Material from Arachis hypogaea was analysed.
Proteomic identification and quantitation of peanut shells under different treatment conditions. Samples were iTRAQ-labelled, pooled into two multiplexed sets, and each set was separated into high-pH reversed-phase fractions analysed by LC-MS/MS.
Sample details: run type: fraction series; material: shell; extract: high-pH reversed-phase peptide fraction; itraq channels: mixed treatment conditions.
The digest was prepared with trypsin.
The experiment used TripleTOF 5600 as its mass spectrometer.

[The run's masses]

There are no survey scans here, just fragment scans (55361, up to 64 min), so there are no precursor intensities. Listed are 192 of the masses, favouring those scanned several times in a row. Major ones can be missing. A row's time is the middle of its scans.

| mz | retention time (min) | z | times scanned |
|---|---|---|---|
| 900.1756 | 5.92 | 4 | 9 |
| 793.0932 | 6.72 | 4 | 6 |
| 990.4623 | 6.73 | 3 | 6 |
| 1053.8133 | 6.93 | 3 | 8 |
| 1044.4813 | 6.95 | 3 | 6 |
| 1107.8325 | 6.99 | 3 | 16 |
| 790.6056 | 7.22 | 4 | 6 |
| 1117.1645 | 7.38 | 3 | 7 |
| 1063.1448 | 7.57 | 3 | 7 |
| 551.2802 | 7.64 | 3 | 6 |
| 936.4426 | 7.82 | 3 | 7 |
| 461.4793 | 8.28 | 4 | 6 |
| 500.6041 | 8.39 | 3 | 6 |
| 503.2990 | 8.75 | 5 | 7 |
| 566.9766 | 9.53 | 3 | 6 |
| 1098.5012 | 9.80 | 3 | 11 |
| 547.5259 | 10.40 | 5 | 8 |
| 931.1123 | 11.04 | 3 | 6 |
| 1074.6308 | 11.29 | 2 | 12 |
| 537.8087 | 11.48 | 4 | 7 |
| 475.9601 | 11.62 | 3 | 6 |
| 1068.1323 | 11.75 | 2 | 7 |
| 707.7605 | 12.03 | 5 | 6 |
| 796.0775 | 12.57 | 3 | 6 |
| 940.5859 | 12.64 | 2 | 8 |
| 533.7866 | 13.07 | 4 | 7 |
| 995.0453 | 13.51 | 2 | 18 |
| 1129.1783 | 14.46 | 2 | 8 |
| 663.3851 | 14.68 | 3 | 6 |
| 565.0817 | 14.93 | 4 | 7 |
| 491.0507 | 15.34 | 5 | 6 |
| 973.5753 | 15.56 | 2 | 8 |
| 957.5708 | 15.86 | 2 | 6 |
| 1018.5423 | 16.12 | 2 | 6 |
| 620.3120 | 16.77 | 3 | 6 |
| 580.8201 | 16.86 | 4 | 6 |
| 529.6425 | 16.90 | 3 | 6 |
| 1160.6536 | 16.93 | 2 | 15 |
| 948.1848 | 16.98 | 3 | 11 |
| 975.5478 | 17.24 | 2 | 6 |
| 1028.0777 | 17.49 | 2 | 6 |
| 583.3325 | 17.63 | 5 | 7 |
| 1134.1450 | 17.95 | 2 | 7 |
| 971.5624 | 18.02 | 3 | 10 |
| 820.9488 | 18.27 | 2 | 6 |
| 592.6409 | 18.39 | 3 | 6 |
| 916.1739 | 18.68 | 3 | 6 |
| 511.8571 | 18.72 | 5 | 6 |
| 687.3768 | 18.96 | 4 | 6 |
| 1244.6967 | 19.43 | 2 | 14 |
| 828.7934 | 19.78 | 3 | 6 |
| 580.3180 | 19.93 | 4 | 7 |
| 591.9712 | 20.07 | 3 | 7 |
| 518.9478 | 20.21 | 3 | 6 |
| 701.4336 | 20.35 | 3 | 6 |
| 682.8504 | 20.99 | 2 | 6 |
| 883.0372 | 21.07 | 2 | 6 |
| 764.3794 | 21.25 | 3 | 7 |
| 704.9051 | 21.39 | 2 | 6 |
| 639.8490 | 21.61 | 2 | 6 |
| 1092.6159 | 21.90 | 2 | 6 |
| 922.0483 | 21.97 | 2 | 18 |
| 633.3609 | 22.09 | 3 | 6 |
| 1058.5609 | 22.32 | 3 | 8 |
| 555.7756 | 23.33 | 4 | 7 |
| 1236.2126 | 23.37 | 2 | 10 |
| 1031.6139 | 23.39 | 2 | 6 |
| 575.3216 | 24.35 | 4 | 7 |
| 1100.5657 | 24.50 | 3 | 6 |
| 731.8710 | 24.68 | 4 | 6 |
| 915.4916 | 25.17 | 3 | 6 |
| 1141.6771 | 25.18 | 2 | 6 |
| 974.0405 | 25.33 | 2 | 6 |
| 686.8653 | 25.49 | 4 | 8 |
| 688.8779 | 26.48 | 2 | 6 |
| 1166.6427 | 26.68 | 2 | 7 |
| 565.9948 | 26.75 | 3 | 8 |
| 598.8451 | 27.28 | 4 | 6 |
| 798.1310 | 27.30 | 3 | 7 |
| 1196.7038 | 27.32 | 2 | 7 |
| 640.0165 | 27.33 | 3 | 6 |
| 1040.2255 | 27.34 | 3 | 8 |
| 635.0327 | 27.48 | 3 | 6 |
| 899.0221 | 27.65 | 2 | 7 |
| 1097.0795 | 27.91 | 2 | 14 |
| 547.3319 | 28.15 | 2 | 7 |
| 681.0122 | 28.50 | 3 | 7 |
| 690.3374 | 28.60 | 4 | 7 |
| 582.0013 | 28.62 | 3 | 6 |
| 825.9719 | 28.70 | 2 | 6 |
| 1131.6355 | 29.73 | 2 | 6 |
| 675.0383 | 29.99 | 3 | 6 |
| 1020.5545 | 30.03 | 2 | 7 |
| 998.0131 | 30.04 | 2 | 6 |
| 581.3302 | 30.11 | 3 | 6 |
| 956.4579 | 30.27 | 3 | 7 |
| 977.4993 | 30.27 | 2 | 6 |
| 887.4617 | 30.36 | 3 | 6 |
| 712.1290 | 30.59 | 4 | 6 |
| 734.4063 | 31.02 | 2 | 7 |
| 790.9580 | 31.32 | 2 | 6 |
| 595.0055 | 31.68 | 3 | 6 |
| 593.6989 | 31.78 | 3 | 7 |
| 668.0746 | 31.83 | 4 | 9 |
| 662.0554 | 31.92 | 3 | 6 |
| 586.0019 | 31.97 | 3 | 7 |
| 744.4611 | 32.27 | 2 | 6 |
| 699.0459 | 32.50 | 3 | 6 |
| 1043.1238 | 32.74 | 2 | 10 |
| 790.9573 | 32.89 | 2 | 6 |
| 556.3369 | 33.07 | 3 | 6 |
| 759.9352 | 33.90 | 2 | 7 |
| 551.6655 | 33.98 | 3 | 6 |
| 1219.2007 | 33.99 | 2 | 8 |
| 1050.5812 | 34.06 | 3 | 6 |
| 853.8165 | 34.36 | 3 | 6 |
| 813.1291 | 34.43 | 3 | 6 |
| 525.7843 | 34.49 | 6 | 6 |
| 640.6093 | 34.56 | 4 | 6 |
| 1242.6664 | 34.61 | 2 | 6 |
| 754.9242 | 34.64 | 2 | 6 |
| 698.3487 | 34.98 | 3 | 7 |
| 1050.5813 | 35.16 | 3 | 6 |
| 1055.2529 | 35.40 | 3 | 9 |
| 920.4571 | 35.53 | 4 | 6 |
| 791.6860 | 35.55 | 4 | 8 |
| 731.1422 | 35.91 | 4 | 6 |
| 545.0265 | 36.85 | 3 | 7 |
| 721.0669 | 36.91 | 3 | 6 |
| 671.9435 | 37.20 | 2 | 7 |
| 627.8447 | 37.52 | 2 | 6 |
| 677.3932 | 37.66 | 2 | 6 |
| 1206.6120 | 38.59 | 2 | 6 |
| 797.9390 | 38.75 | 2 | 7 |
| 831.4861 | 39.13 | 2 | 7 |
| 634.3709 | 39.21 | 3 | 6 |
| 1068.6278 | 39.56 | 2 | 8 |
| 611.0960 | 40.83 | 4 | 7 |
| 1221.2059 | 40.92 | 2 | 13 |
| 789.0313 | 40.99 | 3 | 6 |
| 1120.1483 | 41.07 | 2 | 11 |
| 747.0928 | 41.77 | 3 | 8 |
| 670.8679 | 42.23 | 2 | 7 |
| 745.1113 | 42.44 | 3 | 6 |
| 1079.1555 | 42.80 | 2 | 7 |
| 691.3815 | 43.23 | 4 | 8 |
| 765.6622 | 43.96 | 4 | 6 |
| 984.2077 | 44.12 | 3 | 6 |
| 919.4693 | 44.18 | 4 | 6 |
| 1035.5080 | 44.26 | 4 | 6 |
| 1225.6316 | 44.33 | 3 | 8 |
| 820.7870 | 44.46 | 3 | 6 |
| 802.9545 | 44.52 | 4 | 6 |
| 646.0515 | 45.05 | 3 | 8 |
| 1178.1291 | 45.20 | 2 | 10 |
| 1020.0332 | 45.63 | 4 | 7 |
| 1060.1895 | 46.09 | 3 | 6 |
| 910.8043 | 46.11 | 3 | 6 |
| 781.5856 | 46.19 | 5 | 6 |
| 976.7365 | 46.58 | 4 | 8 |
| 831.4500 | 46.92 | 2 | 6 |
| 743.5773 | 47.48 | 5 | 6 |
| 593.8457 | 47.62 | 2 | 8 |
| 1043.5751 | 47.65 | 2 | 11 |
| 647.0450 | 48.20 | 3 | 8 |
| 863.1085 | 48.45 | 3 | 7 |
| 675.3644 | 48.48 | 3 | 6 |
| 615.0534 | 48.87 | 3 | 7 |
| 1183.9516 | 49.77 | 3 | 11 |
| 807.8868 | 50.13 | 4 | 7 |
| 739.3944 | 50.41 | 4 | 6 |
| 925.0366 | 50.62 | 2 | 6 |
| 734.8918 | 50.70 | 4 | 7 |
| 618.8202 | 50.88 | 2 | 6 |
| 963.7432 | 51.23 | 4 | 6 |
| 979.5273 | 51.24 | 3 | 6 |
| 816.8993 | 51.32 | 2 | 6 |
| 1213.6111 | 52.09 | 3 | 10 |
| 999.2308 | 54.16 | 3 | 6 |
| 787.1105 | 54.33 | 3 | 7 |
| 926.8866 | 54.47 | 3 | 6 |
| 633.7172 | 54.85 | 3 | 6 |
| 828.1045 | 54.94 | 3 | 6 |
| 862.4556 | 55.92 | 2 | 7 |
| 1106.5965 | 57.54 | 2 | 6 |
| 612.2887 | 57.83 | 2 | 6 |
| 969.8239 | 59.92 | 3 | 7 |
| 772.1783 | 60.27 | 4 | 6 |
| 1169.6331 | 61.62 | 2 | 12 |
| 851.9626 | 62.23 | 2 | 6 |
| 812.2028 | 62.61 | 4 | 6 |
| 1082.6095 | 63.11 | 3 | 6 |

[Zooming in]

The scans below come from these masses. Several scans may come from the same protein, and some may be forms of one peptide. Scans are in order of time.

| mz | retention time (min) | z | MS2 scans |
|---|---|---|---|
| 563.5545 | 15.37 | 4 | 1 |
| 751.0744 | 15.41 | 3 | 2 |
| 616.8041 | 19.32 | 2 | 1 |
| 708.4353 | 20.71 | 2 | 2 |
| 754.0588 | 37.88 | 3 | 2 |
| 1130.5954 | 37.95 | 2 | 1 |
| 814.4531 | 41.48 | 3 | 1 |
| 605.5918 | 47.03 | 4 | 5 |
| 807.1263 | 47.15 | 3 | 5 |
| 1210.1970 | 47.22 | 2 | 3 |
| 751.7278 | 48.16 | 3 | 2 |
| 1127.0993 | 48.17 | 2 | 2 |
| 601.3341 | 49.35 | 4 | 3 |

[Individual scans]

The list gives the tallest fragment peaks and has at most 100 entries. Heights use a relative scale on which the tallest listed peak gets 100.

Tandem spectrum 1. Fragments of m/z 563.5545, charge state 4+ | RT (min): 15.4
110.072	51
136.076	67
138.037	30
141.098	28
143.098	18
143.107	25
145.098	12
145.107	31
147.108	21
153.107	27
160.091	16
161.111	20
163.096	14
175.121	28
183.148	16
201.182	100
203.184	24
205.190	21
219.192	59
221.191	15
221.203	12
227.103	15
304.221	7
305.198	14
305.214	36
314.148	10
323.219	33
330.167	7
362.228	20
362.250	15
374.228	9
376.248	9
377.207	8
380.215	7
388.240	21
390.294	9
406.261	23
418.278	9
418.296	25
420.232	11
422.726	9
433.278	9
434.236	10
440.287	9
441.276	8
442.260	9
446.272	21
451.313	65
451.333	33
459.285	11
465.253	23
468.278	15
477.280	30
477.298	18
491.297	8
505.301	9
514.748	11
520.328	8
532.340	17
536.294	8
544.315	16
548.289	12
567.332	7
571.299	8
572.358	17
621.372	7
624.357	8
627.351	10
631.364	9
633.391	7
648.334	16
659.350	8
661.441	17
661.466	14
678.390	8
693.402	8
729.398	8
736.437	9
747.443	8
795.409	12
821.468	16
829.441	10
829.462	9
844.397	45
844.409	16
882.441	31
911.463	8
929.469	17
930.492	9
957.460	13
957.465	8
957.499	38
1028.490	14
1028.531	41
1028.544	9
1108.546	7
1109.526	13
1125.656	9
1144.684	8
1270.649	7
Ranking: {"[iTRAQ8plex]-TAFSK[iTRAQ8plex]PESFSDATVR": "high"}
Source protein: PRA1 family protein (Ahy_A02g006563, A0A445AKW6)
Assigned peaks:
y1 +R 175.121
y4 +ATV 446.272
y6 +SD 648.334
y7 +F 795.409
y8 +S 882.441
y10 +PE 1108.546
b1 +[iTRAQ8plex]-T 406.261
b2 +A 477.298
b3 +F 624.357
b5²⁺ +SK[iTRAQ8plex] 572.358
b2-H2O 459.285
b4-H2O 693.402
b12-NH3²⁺ 930.492
cleaved tag 305.214

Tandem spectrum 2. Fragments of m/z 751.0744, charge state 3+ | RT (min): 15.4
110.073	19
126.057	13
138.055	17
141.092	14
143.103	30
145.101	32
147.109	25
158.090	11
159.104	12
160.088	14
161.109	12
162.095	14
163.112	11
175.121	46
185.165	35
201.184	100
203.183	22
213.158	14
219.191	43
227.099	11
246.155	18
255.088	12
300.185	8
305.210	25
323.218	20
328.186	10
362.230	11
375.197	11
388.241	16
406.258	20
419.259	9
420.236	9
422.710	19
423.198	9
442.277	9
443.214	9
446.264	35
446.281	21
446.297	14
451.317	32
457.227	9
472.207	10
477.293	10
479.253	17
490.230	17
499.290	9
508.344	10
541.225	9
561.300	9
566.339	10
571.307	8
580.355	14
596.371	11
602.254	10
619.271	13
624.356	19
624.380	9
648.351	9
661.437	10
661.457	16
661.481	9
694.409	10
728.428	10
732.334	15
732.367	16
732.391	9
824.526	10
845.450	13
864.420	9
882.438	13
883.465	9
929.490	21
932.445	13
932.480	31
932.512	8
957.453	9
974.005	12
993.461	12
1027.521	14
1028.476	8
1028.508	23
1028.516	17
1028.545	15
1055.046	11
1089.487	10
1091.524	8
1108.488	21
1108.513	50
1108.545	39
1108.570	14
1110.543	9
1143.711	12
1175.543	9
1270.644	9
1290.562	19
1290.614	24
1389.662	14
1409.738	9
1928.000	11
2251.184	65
Same neutral mass as scan 1, in a different charge state and at about the same time. Recurring here: that scan's b1, b2, b3, y1, y4 and y8.
Ranking: {"[iTRAQ8plex]-TAFSK[iTRAQ8plex]PESFSDATVR": "very high"}
Source protein: PRA1 family protein (Ahy_A02g006563, A0A445AKW6)
Assigned peaks:
y1 +R 175.121
y4 +ATV 446.264
y5 +D 561.300
y8 +SFS 882.438
y10 +PE 1108.513
b1 +[iTRAQ8plex]-T 406.258
b2 +A 477.293
b3 +F 624.356
b5 +SK[iTRAQ8plex] 1143.711
y1-NH3 158.090
y8-H2O 864.420
y9-H2O 993.461
a3 596.371
cleaved tag 305.210

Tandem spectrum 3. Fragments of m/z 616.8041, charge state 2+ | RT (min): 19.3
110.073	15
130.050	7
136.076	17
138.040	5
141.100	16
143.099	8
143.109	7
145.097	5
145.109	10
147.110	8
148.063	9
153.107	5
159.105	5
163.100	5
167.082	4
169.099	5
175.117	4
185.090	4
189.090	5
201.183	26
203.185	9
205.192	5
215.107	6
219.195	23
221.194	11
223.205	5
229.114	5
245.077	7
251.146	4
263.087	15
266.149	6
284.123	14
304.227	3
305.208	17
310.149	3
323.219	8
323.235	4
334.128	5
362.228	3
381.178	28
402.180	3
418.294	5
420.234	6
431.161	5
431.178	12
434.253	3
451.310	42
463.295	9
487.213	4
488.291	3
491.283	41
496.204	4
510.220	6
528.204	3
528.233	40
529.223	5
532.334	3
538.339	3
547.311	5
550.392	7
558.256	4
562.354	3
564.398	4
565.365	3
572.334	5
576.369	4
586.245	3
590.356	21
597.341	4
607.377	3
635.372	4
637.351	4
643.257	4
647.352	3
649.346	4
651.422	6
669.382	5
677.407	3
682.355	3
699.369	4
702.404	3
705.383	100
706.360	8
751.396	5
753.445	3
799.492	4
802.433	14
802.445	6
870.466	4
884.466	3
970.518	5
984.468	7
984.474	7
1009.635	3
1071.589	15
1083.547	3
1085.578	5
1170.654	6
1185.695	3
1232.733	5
Ranking: {"[iTRAQ8plex]-WVDPPADE": "very high"}
Source protein: 4-hydroxy-3-methylbut-2-en-1-yl diphosphate synthase (ferredoxin), chloroplastic (Ahy_A08g039301, A0A445BVW2)
Assigned peaks:
y1 +E 148.063
y2 +D 263.087
y3 +A 334.128
y4 +P 431.178
y5 +P 528.233
y6 +D 643.257
b1 +[iTRAQ8plex]-W 491.283
b2 +V 590.356
b3 +D 705.383
b4 +P 802.445
b6 +PA 970.518
b7 +D 1085.578
y1-H2O 130.050
y2-H2O 245.077
y5-H2O 510.220
a1 463.295
a2 562.354
internal PPA 266.149
internal PAD 284.123
internal DPPA 381.178

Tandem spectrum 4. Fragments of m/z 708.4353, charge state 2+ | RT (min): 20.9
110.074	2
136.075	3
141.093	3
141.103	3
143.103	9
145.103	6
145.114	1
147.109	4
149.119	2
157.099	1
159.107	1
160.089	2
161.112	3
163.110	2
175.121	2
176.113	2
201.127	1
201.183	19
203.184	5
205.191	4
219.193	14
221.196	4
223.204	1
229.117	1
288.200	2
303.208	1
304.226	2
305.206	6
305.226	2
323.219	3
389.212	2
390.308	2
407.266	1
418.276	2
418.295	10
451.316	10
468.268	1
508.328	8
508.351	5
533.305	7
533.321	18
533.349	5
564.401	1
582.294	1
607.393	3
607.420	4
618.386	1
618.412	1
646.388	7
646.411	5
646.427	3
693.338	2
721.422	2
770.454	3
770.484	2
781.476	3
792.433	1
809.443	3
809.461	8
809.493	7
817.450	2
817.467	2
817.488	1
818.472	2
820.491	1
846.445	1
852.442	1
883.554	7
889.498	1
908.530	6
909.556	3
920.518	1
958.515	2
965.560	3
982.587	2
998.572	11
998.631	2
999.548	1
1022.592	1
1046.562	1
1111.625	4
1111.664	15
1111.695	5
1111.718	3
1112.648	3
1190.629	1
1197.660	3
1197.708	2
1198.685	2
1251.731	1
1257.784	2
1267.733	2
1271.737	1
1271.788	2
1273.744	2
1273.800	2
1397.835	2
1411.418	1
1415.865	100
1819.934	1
Ranking: {"[iTRAQ8plex]-IDLYVGK[iTRAQ8plex]": "very high"}
Source protein: 4-hydroxy-3-methylbut-2-en-1-yl diphosphate synthase (ferredoxin), chloroplastic (Ahy_A08g039301, A0A445BVW2)
Assigned peaks:
y1 +K[iTRAQ8plex] 451.316
y3 +VG 607.420
y4 +Y 770.484
y5 +L 883.554
y6 +D 998.572
b1 +[iTRAQ8plex]-I 418.295
b2 +D 533.321
b3 +L 646.411
b4 +Y 809.461
b5 +V 908.530
b6 +G 965.560
a1 390.308
a3 618.412
a4 781.476
precursor 1415.865
imm. Y 136.075

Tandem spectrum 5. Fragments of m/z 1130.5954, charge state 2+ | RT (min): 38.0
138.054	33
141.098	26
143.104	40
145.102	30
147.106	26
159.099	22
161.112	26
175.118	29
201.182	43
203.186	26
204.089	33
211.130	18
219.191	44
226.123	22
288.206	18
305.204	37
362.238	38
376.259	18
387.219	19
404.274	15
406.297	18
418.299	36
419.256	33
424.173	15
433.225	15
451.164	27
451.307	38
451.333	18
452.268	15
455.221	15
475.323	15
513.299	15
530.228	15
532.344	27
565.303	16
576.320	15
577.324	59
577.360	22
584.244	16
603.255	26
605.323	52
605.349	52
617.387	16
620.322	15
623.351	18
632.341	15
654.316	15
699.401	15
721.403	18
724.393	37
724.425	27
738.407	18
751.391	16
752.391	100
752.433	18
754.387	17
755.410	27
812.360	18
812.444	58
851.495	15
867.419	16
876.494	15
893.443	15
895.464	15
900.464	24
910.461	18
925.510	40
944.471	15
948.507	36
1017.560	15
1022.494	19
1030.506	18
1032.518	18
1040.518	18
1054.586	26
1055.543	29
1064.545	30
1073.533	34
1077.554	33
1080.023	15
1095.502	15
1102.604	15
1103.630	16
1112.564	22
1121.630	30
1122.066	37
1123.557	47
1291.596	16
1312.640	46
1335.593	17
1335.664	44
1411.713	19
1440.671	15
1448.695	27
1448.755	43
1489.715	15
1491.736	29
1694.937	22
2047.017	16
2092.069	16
Ranking: {"[iTRAQ8plex]-GGWFPVEEEIGPQQLNR": "very high"}
Source protein: protein-serine/threonine phosphatase (Ahy_A03g011614, A0A445DR89)
Assigned peaks:
y1 +R 175.118
y6 755.410
y7 +G 812.444
y8 +I 925.510
y11 +EEE 1312.640
y12 +V 1411.713
b1 +[iTRAQ8plex]-G 362.238
b2 +G 419.256
b3 +W 605.323
b4 +F 752.391
b6 +PV 948.507
b7 +E 1077.554
b9 +EE 1335.664
b10 +I 1448.755
y13-NH3 1491.736
precursor-NH3²⁺ 1122.066

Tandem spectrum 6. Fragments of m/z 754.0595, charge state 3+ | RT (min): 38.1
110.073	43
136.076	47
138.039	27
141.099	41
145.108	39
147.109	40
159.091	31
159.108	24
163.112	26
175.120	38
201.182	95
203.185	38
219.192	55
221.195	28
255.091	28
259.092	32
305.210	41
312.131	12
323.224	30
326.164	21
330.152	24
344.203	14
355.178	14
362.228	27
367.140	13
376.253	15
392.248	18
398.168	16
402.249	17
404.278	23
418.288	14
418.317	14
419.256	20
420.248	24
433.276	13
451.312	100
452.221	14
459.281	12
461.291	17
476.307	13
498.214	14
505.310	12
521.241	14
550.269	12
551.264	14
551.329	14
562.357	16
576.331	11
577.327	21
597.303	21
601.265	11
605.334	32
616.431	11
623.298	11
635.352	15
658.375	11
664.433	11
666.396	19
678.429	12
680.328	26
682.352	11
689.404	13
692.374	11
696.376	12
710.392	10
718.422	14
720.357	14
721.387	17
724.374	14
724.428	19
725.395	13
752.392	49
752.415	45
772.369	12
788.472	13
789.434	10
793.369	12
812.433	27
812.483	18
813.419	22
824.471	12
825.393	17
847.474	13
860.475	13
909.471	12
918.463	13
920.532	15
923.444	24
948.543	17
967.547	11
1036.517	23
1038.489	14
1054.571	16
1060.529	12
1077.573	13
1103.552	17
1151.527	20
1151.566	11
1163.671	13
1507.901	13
Same neutral mass as scan 5, at another charge and at about the same time. Recurring here: that scan's b1, b2, b3, b4, b7, y1 and y7.
Ranking: {"[iTRAQ8plex]-GGWFPVEEEIGPQQLNR": "high"}
Source protein: protein-serine/threonine phosphatase (Ahy_A03g011614, A0A445DR89)
Assigned peaks:
y1 +R 175.120
y3 +LN 402.249
y5 +QQ 658.375
y7 +GP 812.433
y9 +EI 1054.571
b1 +[iTRAQ8plex]-G 362.228
b2 +G 419.256
b3 +W 605.334
b4 +F 752.392
b6 +PV 948.543
b7 +E 1077.573
a6 920.532
imm. W 159.091

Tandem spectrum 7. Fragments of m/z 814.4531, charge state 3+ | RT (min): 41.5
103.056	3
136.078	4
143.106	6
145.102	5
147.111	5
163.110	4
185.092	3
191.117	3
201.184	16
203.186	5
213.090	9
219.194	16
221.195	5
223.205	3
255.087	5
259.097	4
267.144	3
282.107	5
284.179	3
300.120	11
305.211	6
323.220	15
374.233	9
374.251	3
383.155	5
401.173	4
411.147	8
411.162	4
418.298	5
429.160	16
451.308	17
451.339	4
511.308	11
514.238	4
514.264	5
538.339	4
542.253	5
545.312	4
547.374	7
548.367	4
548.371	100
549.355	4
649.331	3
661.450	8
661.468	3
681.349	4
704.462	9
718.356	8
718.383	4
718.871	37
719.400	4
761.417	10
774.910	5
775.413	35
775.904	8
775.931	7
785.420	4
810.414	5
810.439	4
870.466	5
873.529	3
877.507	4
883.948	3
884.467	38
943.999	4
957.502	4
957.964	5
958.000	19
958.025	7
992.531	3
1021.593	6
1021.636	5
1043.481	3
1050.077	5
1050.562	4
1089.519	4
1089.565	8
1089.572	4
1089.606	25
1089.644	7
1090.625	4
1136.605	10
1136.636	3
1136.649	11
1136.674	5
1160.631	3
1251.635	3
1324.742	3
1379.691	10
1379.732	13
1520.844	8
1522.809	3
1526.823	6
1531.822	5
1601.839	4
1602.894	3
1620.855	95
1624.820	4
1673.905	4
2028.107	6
Ranking: unassigned

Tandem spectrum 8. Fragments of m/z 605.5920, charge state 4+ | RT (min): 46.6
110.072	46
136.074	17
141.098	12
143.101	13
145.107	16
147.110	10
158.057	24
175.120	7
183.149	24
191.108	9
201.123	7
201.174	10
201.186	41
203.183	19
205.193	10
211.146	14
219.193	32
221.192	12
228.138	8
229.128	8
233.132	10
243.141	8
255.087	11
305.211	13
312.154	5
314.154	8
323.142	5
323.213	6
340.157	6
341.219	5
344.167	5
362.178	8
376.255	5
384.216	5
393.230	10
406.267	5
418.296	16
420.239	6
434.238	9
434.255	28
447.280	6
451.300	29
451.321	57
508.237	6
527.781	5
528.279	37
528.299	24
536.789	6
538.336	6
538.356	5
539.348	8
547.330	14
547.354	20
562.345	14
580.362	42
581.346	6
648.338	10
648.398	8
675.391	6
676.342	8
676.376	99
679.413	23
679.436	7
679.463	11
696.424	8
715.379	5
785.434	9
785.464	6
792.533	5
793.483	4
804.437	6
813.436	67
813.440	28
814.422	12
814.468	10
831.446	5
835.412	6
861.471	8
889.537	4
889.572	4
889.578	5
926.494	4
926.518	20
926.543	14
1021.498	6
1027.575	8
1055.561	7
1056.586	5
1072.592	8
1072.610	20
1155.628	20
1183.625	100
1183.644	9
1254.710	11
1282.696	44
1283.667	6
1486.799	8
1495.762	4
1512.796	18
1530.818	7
Ranking: {"[iTRAQ8plex]-ELEHIEQVFTPLVEK[iTRAQ8plex]": "very high"}
Source protein: 4-hydroxy-3-methylbut-2-en-1-yl diphosphate synthase (ferredoxin), chloroplastic (Ahy_A08g039301, A0A445BVW2)
Assigned peaks:
y1 +K[iTRAQ8plex] 451.321
y2 +E 580.362
y3 +V 679.436
y5 +PL 889.572
b1 +[iTRAQ8plex]-E 434.255
b2 +L 547.330
b3 +E 676.376
b4 +H 813.440
b5 +I 926.518
b6 +E 1055.561
b6²⁺ 528.279
b7 +Q 1183.625
b8 +V 1282.696
b9²⁺ +F 715.379
b10 +T 1530.818
b11²⁺ +P 814.422
y2-H2O 562.345
b10-H2O 1512.796
a1 406.267
a3 648.398
a6 1027.575
a7 1155.628
internal PL-CO 183.149
internal PL 211.146
imm. H 110.072
cleaved tag 305.211

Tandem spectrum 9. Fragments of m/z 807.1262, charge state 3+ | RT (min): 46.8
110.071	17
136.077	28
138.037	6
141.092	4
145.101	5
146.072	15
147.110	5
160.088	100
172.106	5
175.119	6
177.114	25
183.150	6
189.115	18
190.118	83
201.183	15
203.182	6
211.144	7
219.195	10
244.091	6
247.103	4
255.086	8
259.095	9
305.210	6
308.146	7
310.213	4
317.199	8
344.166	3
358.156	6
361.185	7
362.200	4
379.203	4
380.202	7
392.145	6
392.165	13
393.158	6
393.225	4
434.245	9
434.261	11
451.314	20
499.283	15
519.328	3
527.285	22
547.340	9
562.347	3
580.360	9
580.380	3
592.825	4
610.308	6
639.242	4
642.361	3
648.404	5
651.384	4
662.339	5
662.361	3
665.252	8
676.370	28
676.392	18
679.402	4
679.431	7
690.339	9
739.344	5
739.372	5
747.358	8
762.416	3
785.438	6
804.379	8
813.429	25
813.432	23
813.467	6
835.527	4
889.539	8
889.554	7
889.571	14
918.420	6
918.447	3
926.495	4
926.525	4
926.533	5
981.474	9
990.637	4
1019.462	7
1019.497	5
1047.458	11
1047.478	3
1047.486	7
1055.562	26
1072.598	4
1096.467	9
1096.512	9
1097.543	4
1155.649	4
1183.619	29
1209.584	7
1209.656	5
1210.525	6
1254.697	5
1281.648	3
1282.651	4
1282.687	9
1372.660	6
Same neutral mass as scan 8, in a different charge state and at about the same time. Recurring here: scan 8's b5, b6, b7, b8, y1, y2, y3 and y5.
Ranking: {"[iTRAQ8plex]-ELEHIEQVFTPLVEK[iTRAQ8plex]": "very high"}
Source protein: 4-hydroxy-3-methylbut-2-en-1-yl diphosphate synthase (ferredoxin), chloroplastic (Ahy_A08g039301, A0A445BVW2)
Assigned peaks:
y1 +K[iTRAQ8plex] 451.314
y2 +E 580.360
y3 +V 679.431
y5 +PL 889.571
b1 +[iTRAQ8plex]-E 434.261
b2 +L 547.340
b3 +E 676.392
b4 +H 813.432
b5 +I 926.525
b6 +E 1055.562
b7 +Q 1183.619
b8 +V 1282.687
y2-H2O 562.347
a8 1254.697
imm. H 110.071
cleaved tag 305.210

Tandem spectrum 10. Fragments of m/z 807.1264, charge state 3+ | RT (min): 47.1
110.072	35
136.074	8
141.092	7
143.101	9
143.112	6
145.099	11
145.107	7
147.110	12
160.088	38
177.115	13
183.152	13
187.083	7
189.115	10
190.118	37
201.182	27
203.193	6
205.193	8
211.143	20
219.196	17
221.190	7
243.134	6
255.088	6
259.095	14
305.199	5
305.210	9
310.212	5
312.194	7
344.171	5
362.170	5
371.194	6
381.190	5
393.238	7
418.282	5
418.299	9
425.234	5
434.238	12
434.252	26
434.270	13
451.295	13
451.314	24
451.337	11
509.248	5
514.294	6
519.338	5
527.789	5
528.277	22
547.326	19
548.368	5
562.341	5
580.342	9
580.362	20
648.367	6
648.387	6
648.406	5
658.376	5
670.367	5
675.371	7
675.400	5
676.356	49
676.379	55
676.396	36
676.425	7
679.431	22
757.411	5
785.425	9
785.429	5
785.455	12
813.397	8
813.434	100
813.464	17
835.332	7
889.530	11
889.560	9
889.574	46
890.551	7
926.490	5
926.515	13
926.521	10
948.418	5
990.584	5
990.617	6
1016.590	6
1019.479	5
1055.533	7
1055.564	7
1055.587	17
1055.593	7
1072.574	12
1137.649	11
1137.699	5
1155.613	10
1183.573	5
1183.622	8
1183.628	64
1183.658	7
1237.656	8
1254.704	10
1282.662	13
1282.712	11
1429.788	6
The same precursor as scan 9 and at about the same time. The peaks in common include scan 9's b5, b6, b7, b8, y1, y2, y3 and y5.
Ranking: {"[iTRAQ8plex]-ELEHIEQVFTPLVEK[iTRAQ8plex]": "very high"}
Source protein: 4-hydroxy-3-methylbut-2-en-1-yl diphosphate synthase (ferredoxin), chloroplastic (Ahy_A08g039301, A0A445BVW2)
Assigned peaks:
y1 +K[iTRAQ8plex] 451.314
y2 +E 580.362
y3 +V 679.431
y5 +PL 889.560
y6 +T 990.617
y7 +F 1137.699
b1 +[iTRAQ8plex]-E 434.252
b3 +LE 676.379
b4 +H 813.434
b5 +I 926.521
b6 +E 1055.564
b6²⁺ 528.277
b7 +Q 1183.628
b8 +V 1282.712
b9 +F 1429.788
y2-H2O 562.341
b3-H2O 658.376
b10-NH3²⁺ 757.411
a2 519.338
a3 648.387
internal PLV 310.212
internal IEQ 371.194
imm. H 110.072
cleaved tag 305.210

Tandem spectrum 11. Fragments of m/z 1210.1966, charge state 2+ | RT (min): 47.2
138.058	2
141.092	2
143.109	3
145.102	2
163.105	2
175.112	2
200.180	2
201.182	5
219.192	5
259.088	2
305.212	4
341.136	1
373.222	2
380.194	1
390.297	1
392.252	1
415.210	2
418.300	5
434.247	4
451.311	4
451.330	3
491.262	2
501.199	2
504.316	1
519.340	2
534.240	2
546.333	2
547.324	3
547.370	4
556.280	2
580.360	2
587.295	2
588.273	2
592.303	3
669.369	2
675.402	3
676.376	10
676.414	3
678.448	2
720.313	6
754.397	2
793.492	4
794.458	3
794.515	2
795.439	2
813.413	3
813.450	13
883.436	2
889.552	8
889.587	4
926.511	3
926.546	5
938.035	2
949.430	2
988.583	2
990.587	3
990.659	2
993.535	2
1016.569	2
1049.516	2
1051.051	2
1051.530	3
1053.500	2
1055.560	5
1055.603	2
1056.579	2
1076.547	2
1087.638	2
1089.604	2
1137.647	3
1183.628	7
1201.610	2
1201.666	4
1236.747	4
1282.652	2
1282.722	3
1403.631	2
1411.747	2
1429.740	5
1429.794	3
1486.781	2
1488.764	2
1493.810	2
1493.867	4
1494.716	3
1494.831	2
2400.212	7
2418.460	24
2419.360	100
The same neutral mass as scan 10, at another charge and at about the same time. Shared peaks include scan 10's b3, b4, b5, b6, b7, y1, y2 and y5.
Ranking: {"[iTRAQ8plex]-ELEHIEQVFTPLVEK[iTRAQ8plex]": "very high"}
Source protein: 4-hydroxy-3-methylbut-2-en-1-yl diphosphate synthase (ferredoxin), chloroplastic (Ahy_A08g039301, A0A445BVW2)
Assigned peaks:
y1 +K[iTRAQ8plex] 451.311
y2 +E 580.360
y5 +PLV 889.552
y6 +T 990.587
y8 +VF 1236.747
y10 +EQ 1493.867
b1 +[iTRAQ8plex]-E 434.247
b2 +L 547.324
b3 +E 676.376
b4 +H 813.450
b5 +I 926.511
b6 +E 1055.560
b7 +Q 1183.628
b7²⁺ 592.303
b9 +VF 1429.740
b4-H2O 795.439
b9-H2O 1411.747
a2 519.340
precursor-NH3²⁺ 1201.666
precursor 2419.360
cleaved tag 305.212

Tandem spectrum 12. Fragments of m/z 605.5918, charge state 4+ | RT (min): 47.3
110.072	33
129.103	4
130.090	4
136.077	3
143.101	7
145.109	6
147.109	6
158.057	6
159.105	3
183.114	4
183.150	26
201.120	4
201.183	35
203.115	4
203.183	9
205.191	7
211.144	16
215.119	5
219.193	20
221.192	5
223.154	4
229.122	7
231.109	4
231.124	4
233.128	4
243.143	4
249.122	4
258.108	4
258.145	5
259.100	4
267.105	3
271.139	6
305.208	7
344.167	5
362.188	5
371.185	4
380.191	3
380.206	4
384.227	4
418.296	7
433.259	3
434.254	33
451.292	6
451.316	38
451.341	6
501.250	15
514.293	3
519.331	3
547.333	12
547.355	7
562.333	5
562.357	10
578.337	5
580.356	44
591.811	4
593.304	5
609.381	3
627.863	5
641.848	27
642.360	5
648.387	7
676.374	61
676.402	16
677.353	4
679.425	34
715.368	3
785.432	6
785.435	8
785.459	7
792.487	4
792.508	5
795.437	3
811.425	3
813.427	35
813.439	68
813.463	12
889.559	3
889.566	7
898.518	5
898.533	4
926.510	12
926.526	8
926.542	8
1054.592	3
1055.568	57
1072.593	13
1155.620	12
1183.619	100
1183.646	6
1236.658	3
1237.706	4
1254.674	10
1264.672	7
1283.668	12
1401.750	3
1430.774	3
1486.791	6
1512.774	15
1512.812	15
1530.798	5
Same precursor as scan 8. The peaks in common include that scan's b5, b6, b7, b10, y1, y2, y3 and y5.
Ranking: {"[iTRAQ8plex]-ELEHIEQVFTPLVEK[iTRAQ8plex]": "very high"}
Source protein: 4-hydroxy-3-methylbut-2-en-1-yl diphosphate synthase (ferredoxin), chloroplastic (Ahy_A08g039301, A0A445BVW2)
Assigned peaks:
y1 +K[iTRAQ8plex] 451.316
y2 +E 580.356
y3 +V 679.425
y4 +L 792.508
y5 +P 889.566
b1 +[iTRAQ8plex]-E 434.254
b2 +L 547.333
b3 +E 676.374
b4 +H 813.439
b5 +I 926.526
b6 +E 1055.568
b7 +Q 1183.619
b8²⁺ +V 641.848
b10 +FT 1530.798
y2-H2O 562.357
b4-H2O 795.437
b8-H2O 1264.672
b10-H2O 1512.812
a3 648.387
a7 1155.620
internal PL-CO 183.150
internal PL 211.144
internal FT-H2O 231.109
internal FT 249.122
internal EQ 258.108
internal EH 267.105
internal LEH 380.191
imm. H 110.072
cleaved tag 305.208

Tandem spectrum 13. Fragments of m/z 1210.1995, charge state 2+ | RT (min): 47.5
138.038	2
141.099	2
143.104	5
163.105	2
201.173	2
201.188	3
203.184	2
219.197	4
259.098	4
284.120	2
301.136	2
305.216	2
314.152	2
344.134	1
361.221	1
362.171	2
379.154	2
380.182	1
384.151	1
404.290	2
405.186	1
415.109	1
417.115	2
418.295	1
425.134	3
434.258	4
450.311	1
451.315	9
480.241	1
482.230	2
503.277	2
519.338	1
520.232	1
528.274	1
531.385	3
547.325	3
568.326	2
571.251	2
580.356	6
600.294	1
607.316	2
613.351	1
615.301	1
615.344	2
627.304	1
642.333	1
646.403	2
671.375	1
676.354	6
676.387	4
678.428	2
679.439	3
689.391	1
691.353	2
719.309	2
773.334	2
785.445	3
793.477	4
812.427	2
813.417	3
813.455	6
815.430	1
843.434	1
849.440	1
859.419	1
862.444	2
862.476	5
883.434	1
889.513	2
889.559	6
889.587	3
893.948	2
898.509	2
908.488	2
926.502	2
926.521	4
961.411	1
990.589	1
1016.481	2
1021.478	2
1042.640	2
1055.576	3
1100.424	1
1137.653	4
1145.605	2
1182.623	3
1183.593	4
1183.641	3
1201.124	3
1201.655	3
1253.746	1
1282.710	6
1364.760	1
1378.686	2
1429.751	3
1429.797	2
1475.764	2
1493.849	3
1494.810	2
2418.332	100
Same precursor as scan 11 and at about the same time. Shared peaks include that scan's b5, b6, b7, b9, y1, y2, y5 and y10.
Ranking: {"[iTRAQ8plex]-ELEHIEQVFTPLVEK[iTRAQ8plex]": "very high"}
Source protein: 4-hydroxy-3-methylbut-2-en-1-yl diphosphate synthase (ferredoxin), chloroplastic (Ahy_A08g039301, A0A445BVW2)
Assigned peaks:
y1 +K[iTRAQ8plex] 451.315
y2 +E 580.356
y3 +V 679.439
y5 +PL 889.559
y10 1493.849
b1 +[iTRAQ8plex]-E 434.258
b3 +LE 676.387
b4 +H 813.455
b5 +I 926.521
b6 +E 1055.576
b7 +Q 1183.641
b8 +V 1282.710
b9 +F 1429.751
b12-NH3²⁺ 862.476
a2 519.338
a4 785.445
precursor-NH3²⁺ 1201.655
cleaved tag 305.216

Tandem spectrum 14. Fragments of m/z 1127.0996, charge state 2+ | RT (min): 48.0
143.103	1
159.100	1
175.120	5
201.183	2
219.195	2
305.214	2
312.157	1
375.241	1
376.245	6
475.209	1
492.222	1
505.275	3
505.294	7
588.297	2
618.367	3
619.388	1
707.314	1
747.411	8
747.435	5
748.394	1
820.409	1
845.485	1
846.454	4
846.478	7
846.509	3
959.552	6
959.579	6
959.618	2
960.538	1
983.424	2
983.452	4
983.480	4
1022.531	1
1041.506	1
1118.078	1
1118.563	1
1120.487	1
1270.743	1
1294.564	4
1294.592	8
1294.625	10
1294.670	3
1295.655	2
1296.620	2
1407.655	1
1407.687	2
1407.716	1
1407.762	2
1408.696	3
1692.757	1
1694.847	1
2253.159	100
Ranking: {"[iTRAQ8plex]-AEIEVIPVDYINTAMDR": "very high"}
Source protein: mannitol dehydrogenase (Ahy_Scaffold1g107482, A0A444WW01)
Assigned peaks:
y1 +R 175.120
y4 +AMD 492.222
y6 +NT 707.314
y7 +I 820.409
y8 +Y 983.452
y11 +PVD 1294.625
y12 +I 1407.687
b1 +[iTRAQ8plex]-A 376.245
b2 +E 505.294
b3 +I 618.367
b4 +E 747.411
b5 +V 846.478
b6 +I 959.579
b9 +PVD 1270.743
precursor-H2O²⁺ 1118.078
precursor-NH3²⁺ 1118.563
precursor 2253.159
internal PVD 312.157
internal PVDYI 588.297
cleaved tag 305.214

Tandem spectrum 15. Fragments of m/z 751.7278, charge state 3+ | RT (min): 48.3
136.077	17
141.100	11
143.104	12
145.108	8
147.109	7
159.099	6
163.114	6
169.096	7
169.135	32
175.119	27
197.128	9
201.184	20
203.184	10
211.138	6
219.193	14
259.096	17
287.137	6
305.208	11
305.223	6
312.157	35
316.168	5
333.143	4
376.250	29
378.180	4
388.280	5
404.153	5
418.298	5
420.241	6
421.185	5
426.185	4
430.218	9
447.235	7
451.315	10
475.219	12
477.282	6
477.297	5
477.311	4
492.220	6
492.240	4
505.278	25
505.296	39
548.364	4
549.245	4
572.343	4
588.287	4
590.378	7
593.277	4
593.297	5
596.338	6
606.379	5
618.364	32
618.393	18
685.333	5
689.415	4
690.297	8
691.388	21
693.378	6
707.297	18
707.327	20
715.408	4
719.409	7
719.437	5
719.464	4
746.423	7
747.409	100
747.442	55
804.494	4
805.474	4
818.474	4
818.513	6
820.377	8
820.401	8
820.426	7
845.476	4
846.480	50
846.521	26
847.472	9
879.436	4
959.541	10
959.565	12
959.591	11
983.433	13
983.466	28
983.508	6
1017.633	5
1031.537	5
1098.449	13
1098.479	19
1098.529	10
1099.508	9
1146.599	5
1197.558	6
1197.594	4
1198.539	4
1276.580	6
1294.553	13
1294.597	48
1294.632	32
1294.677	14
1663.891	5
Same neutral mass as scan 14, at another charge and at about the same time. The peaks in common include that scan's b5, b6, y1, y4, y6, y7, y8 and y11.
Ranking: {"[iTRAQ8plex]-AEIEVIPVDYINTAMDR": "very high"}
Source protein: mannitol dehydrogenase (Ahy_Scaffold1g107482, A0A444WW01)
Assigned peaks:
y1 +R 175.119
y3 +MD 421.185
y4 +A 492.220
y5 +T 593.277
y6 +N 707.327
y7 +I 820.401
y8 +Y 983.466
y8²⁺ 492.240
y9 +D 1098.479
y10 +V 1197.558
y11 +P 1294.597
b1 +[iTRAQ8plex]-A 376.250
b2 +E 505.296
b4 +IE 747.409
b5 +V 846.480
b6 +I 959.565
y3-NH3 404.153
y6-NH3 690.297
y11-H2O 1276.580
a2 477.297
a3 590.378
internal NTA 287.137
internal PVD 312.157
internal PVDY 475.219
imm. Y 136.077

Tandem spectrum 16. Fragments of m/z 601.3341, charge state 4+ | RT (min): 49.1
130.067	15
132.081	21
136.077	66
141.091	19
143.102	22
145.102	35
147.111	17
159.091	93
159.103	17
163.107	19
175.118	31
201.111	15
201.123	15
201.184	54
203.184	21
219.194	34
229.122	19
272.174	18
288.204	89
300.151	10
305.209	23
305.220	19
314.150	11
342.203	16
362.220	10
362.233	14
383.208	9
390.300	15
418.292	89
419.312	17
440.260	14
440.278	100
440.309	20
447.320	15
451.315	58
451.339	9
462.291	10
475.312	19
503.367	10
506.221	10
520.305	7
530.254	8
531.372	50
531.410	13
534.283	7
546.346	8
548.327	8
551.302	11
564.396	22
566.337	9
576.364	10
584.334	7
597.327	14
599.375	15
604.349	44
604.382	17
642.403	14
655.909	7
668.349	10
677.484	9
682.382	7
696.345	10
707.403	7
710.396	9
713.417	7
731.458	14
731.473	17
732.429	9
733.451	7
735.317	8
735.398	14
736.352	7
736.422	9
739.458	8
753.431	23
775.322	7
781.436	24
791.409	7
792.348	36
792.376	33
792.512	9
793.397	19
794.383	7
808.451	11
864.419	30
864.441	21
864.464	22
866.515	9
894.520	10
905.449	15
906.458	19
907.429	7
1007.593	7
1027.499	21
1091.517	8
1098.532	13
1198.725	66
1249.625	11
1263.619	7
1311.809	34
Ranking: {"[iTRAQ8plex]-GIEMEYATNALIDLIK[iTRAQ8plex]": "very high"}
Source protein: a variant or close relative of 4-hydroxy-3-methylbut-2-en-1-yl diphosphate synthase (ferredoxin), chloroplastic (Ahy_A08g039301, A0A445BVW2)
Assigned peaks:
y1 +K[iTRAQ8plex] 451.315
y2 +I 564.396
y3 +L 677.484
y4 +D 792.512
b1 +[iTRAQ8plex]-G 362.233
b2 +I 475.312
b3 +E 604.349
b4 +M 735.398
b5 +E 864.441
b6 +Y 1027.499
b7 +A 1098.532
a2 447.320
a3 576.364
a4 707.403
imm. Y 136.077
cleaved tag 305.209

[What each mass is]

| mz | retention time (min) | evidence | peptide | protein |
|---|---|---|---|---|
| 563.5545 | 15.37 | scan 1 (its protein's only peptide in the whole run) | [iTRAQ8plex]-TAFSK[iTRAQ8plex]PESFSDATVR | PRA1 family protein (A0A445AKW6) (rests on one peptide) |
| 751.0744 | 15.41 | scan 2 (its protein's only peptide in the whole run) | [iTRAQ8plex]-TAFSK[iTRAQ8plex]PESFSDATVR | PRA1 family protein (A0A445AKW6) (rests on one peptide) |
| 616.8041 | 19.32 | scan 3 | [iTRAQ8plex]-WVDPPADE | 4-hydroxy-3-methylbut-2-en-1-yl diphosphate synthase (ferredoxin), chloroplastic (A0A445BVW2) |
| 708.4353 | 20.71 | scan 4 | [iTRAQ8plex]-IDLYVGK[iTRAQ8plex] | 4-hydroxy-3-methylbut-2-en-1-yl diphosphate synthase (ferredoxin), chloroplastic (A0A445BVW2) |
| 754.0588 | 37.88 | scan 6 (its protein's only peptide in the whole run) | [iTRAQ8plex]-GGWFPVEEEIGPQQLNR | protein-serine/threonine phosphatase (A0A445DR89) (rests on one peptide) |
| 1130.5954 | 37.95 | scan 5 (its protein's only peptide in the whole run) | [iTRAQ8plex]-GGWFPVEEEIGPQQLNR | protein-serine/threonine phosphatase (A0A445DR89) (rests on one peptide) |
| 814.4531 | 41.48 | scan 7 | unknown | - |
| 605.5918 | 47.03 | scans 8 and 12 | [iTRAQ8plex]-ELEHIEQVFTPLVEK[iTRAQ8plex] | 4-hydroxy-3-methylbut-2-en-1-yl diphosphate synthase (ferredoxin), chloroplastic (A0A445BVW2) |
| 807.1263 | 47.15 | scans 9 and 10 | [iTRAQ8plex]-ELEHIEQVFTPLVEK[iTRAQ8plex] | 4-hydroxy-3-methylbut-2-en-1-yl diphosphate synthase (ferredoxin), chloroplastic (A0A445BVW2) |
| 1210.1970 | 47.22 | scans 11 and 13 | [iTRAQ8plex]-ELEHIEQVFTPLVEK[iTRAQ8plex] | 4-hydroxy-3-methylbut-2-en-1-yl diphosphate synthase (ferredoxin), chloroplastic (A0A445BVW2) |
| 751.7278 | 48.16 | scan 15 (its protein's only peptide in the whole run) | [iTRAQ8plex]-AEIEVIPVDYINTAMDR | mannitol dehydrogenase (A0A444WW01) (rests on one peptide) |
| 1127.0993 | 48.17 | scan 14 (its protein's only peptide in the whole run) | [iTRAQ8plex]-AEIEVIPVDYINTAMDR | mannitol dehydrogenase (A0A444WW01) (rests on one peptide) |
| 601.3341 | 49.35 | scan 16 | [iTRAQ8plex]-GIEMEYATNALIDLIK[iTRAQ8plex] | a variant or close relative of 4-hydroxy-3-methylbut-2-en-1-yl diphosphate synthase (ferredoxin), chloroplastic (A0A445BVW2) |

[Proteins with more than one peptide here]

- Scans 3, 4, 8, 9, 10, 11, 12, 13 and 16: 4 peptides of 4-hydroxy-3-methylbut-2-en-1-yl diphosphate synthase (ferredoxin), chloroplastic (Ahy_A08g039301, A0A445BVW2) or of its close relatives.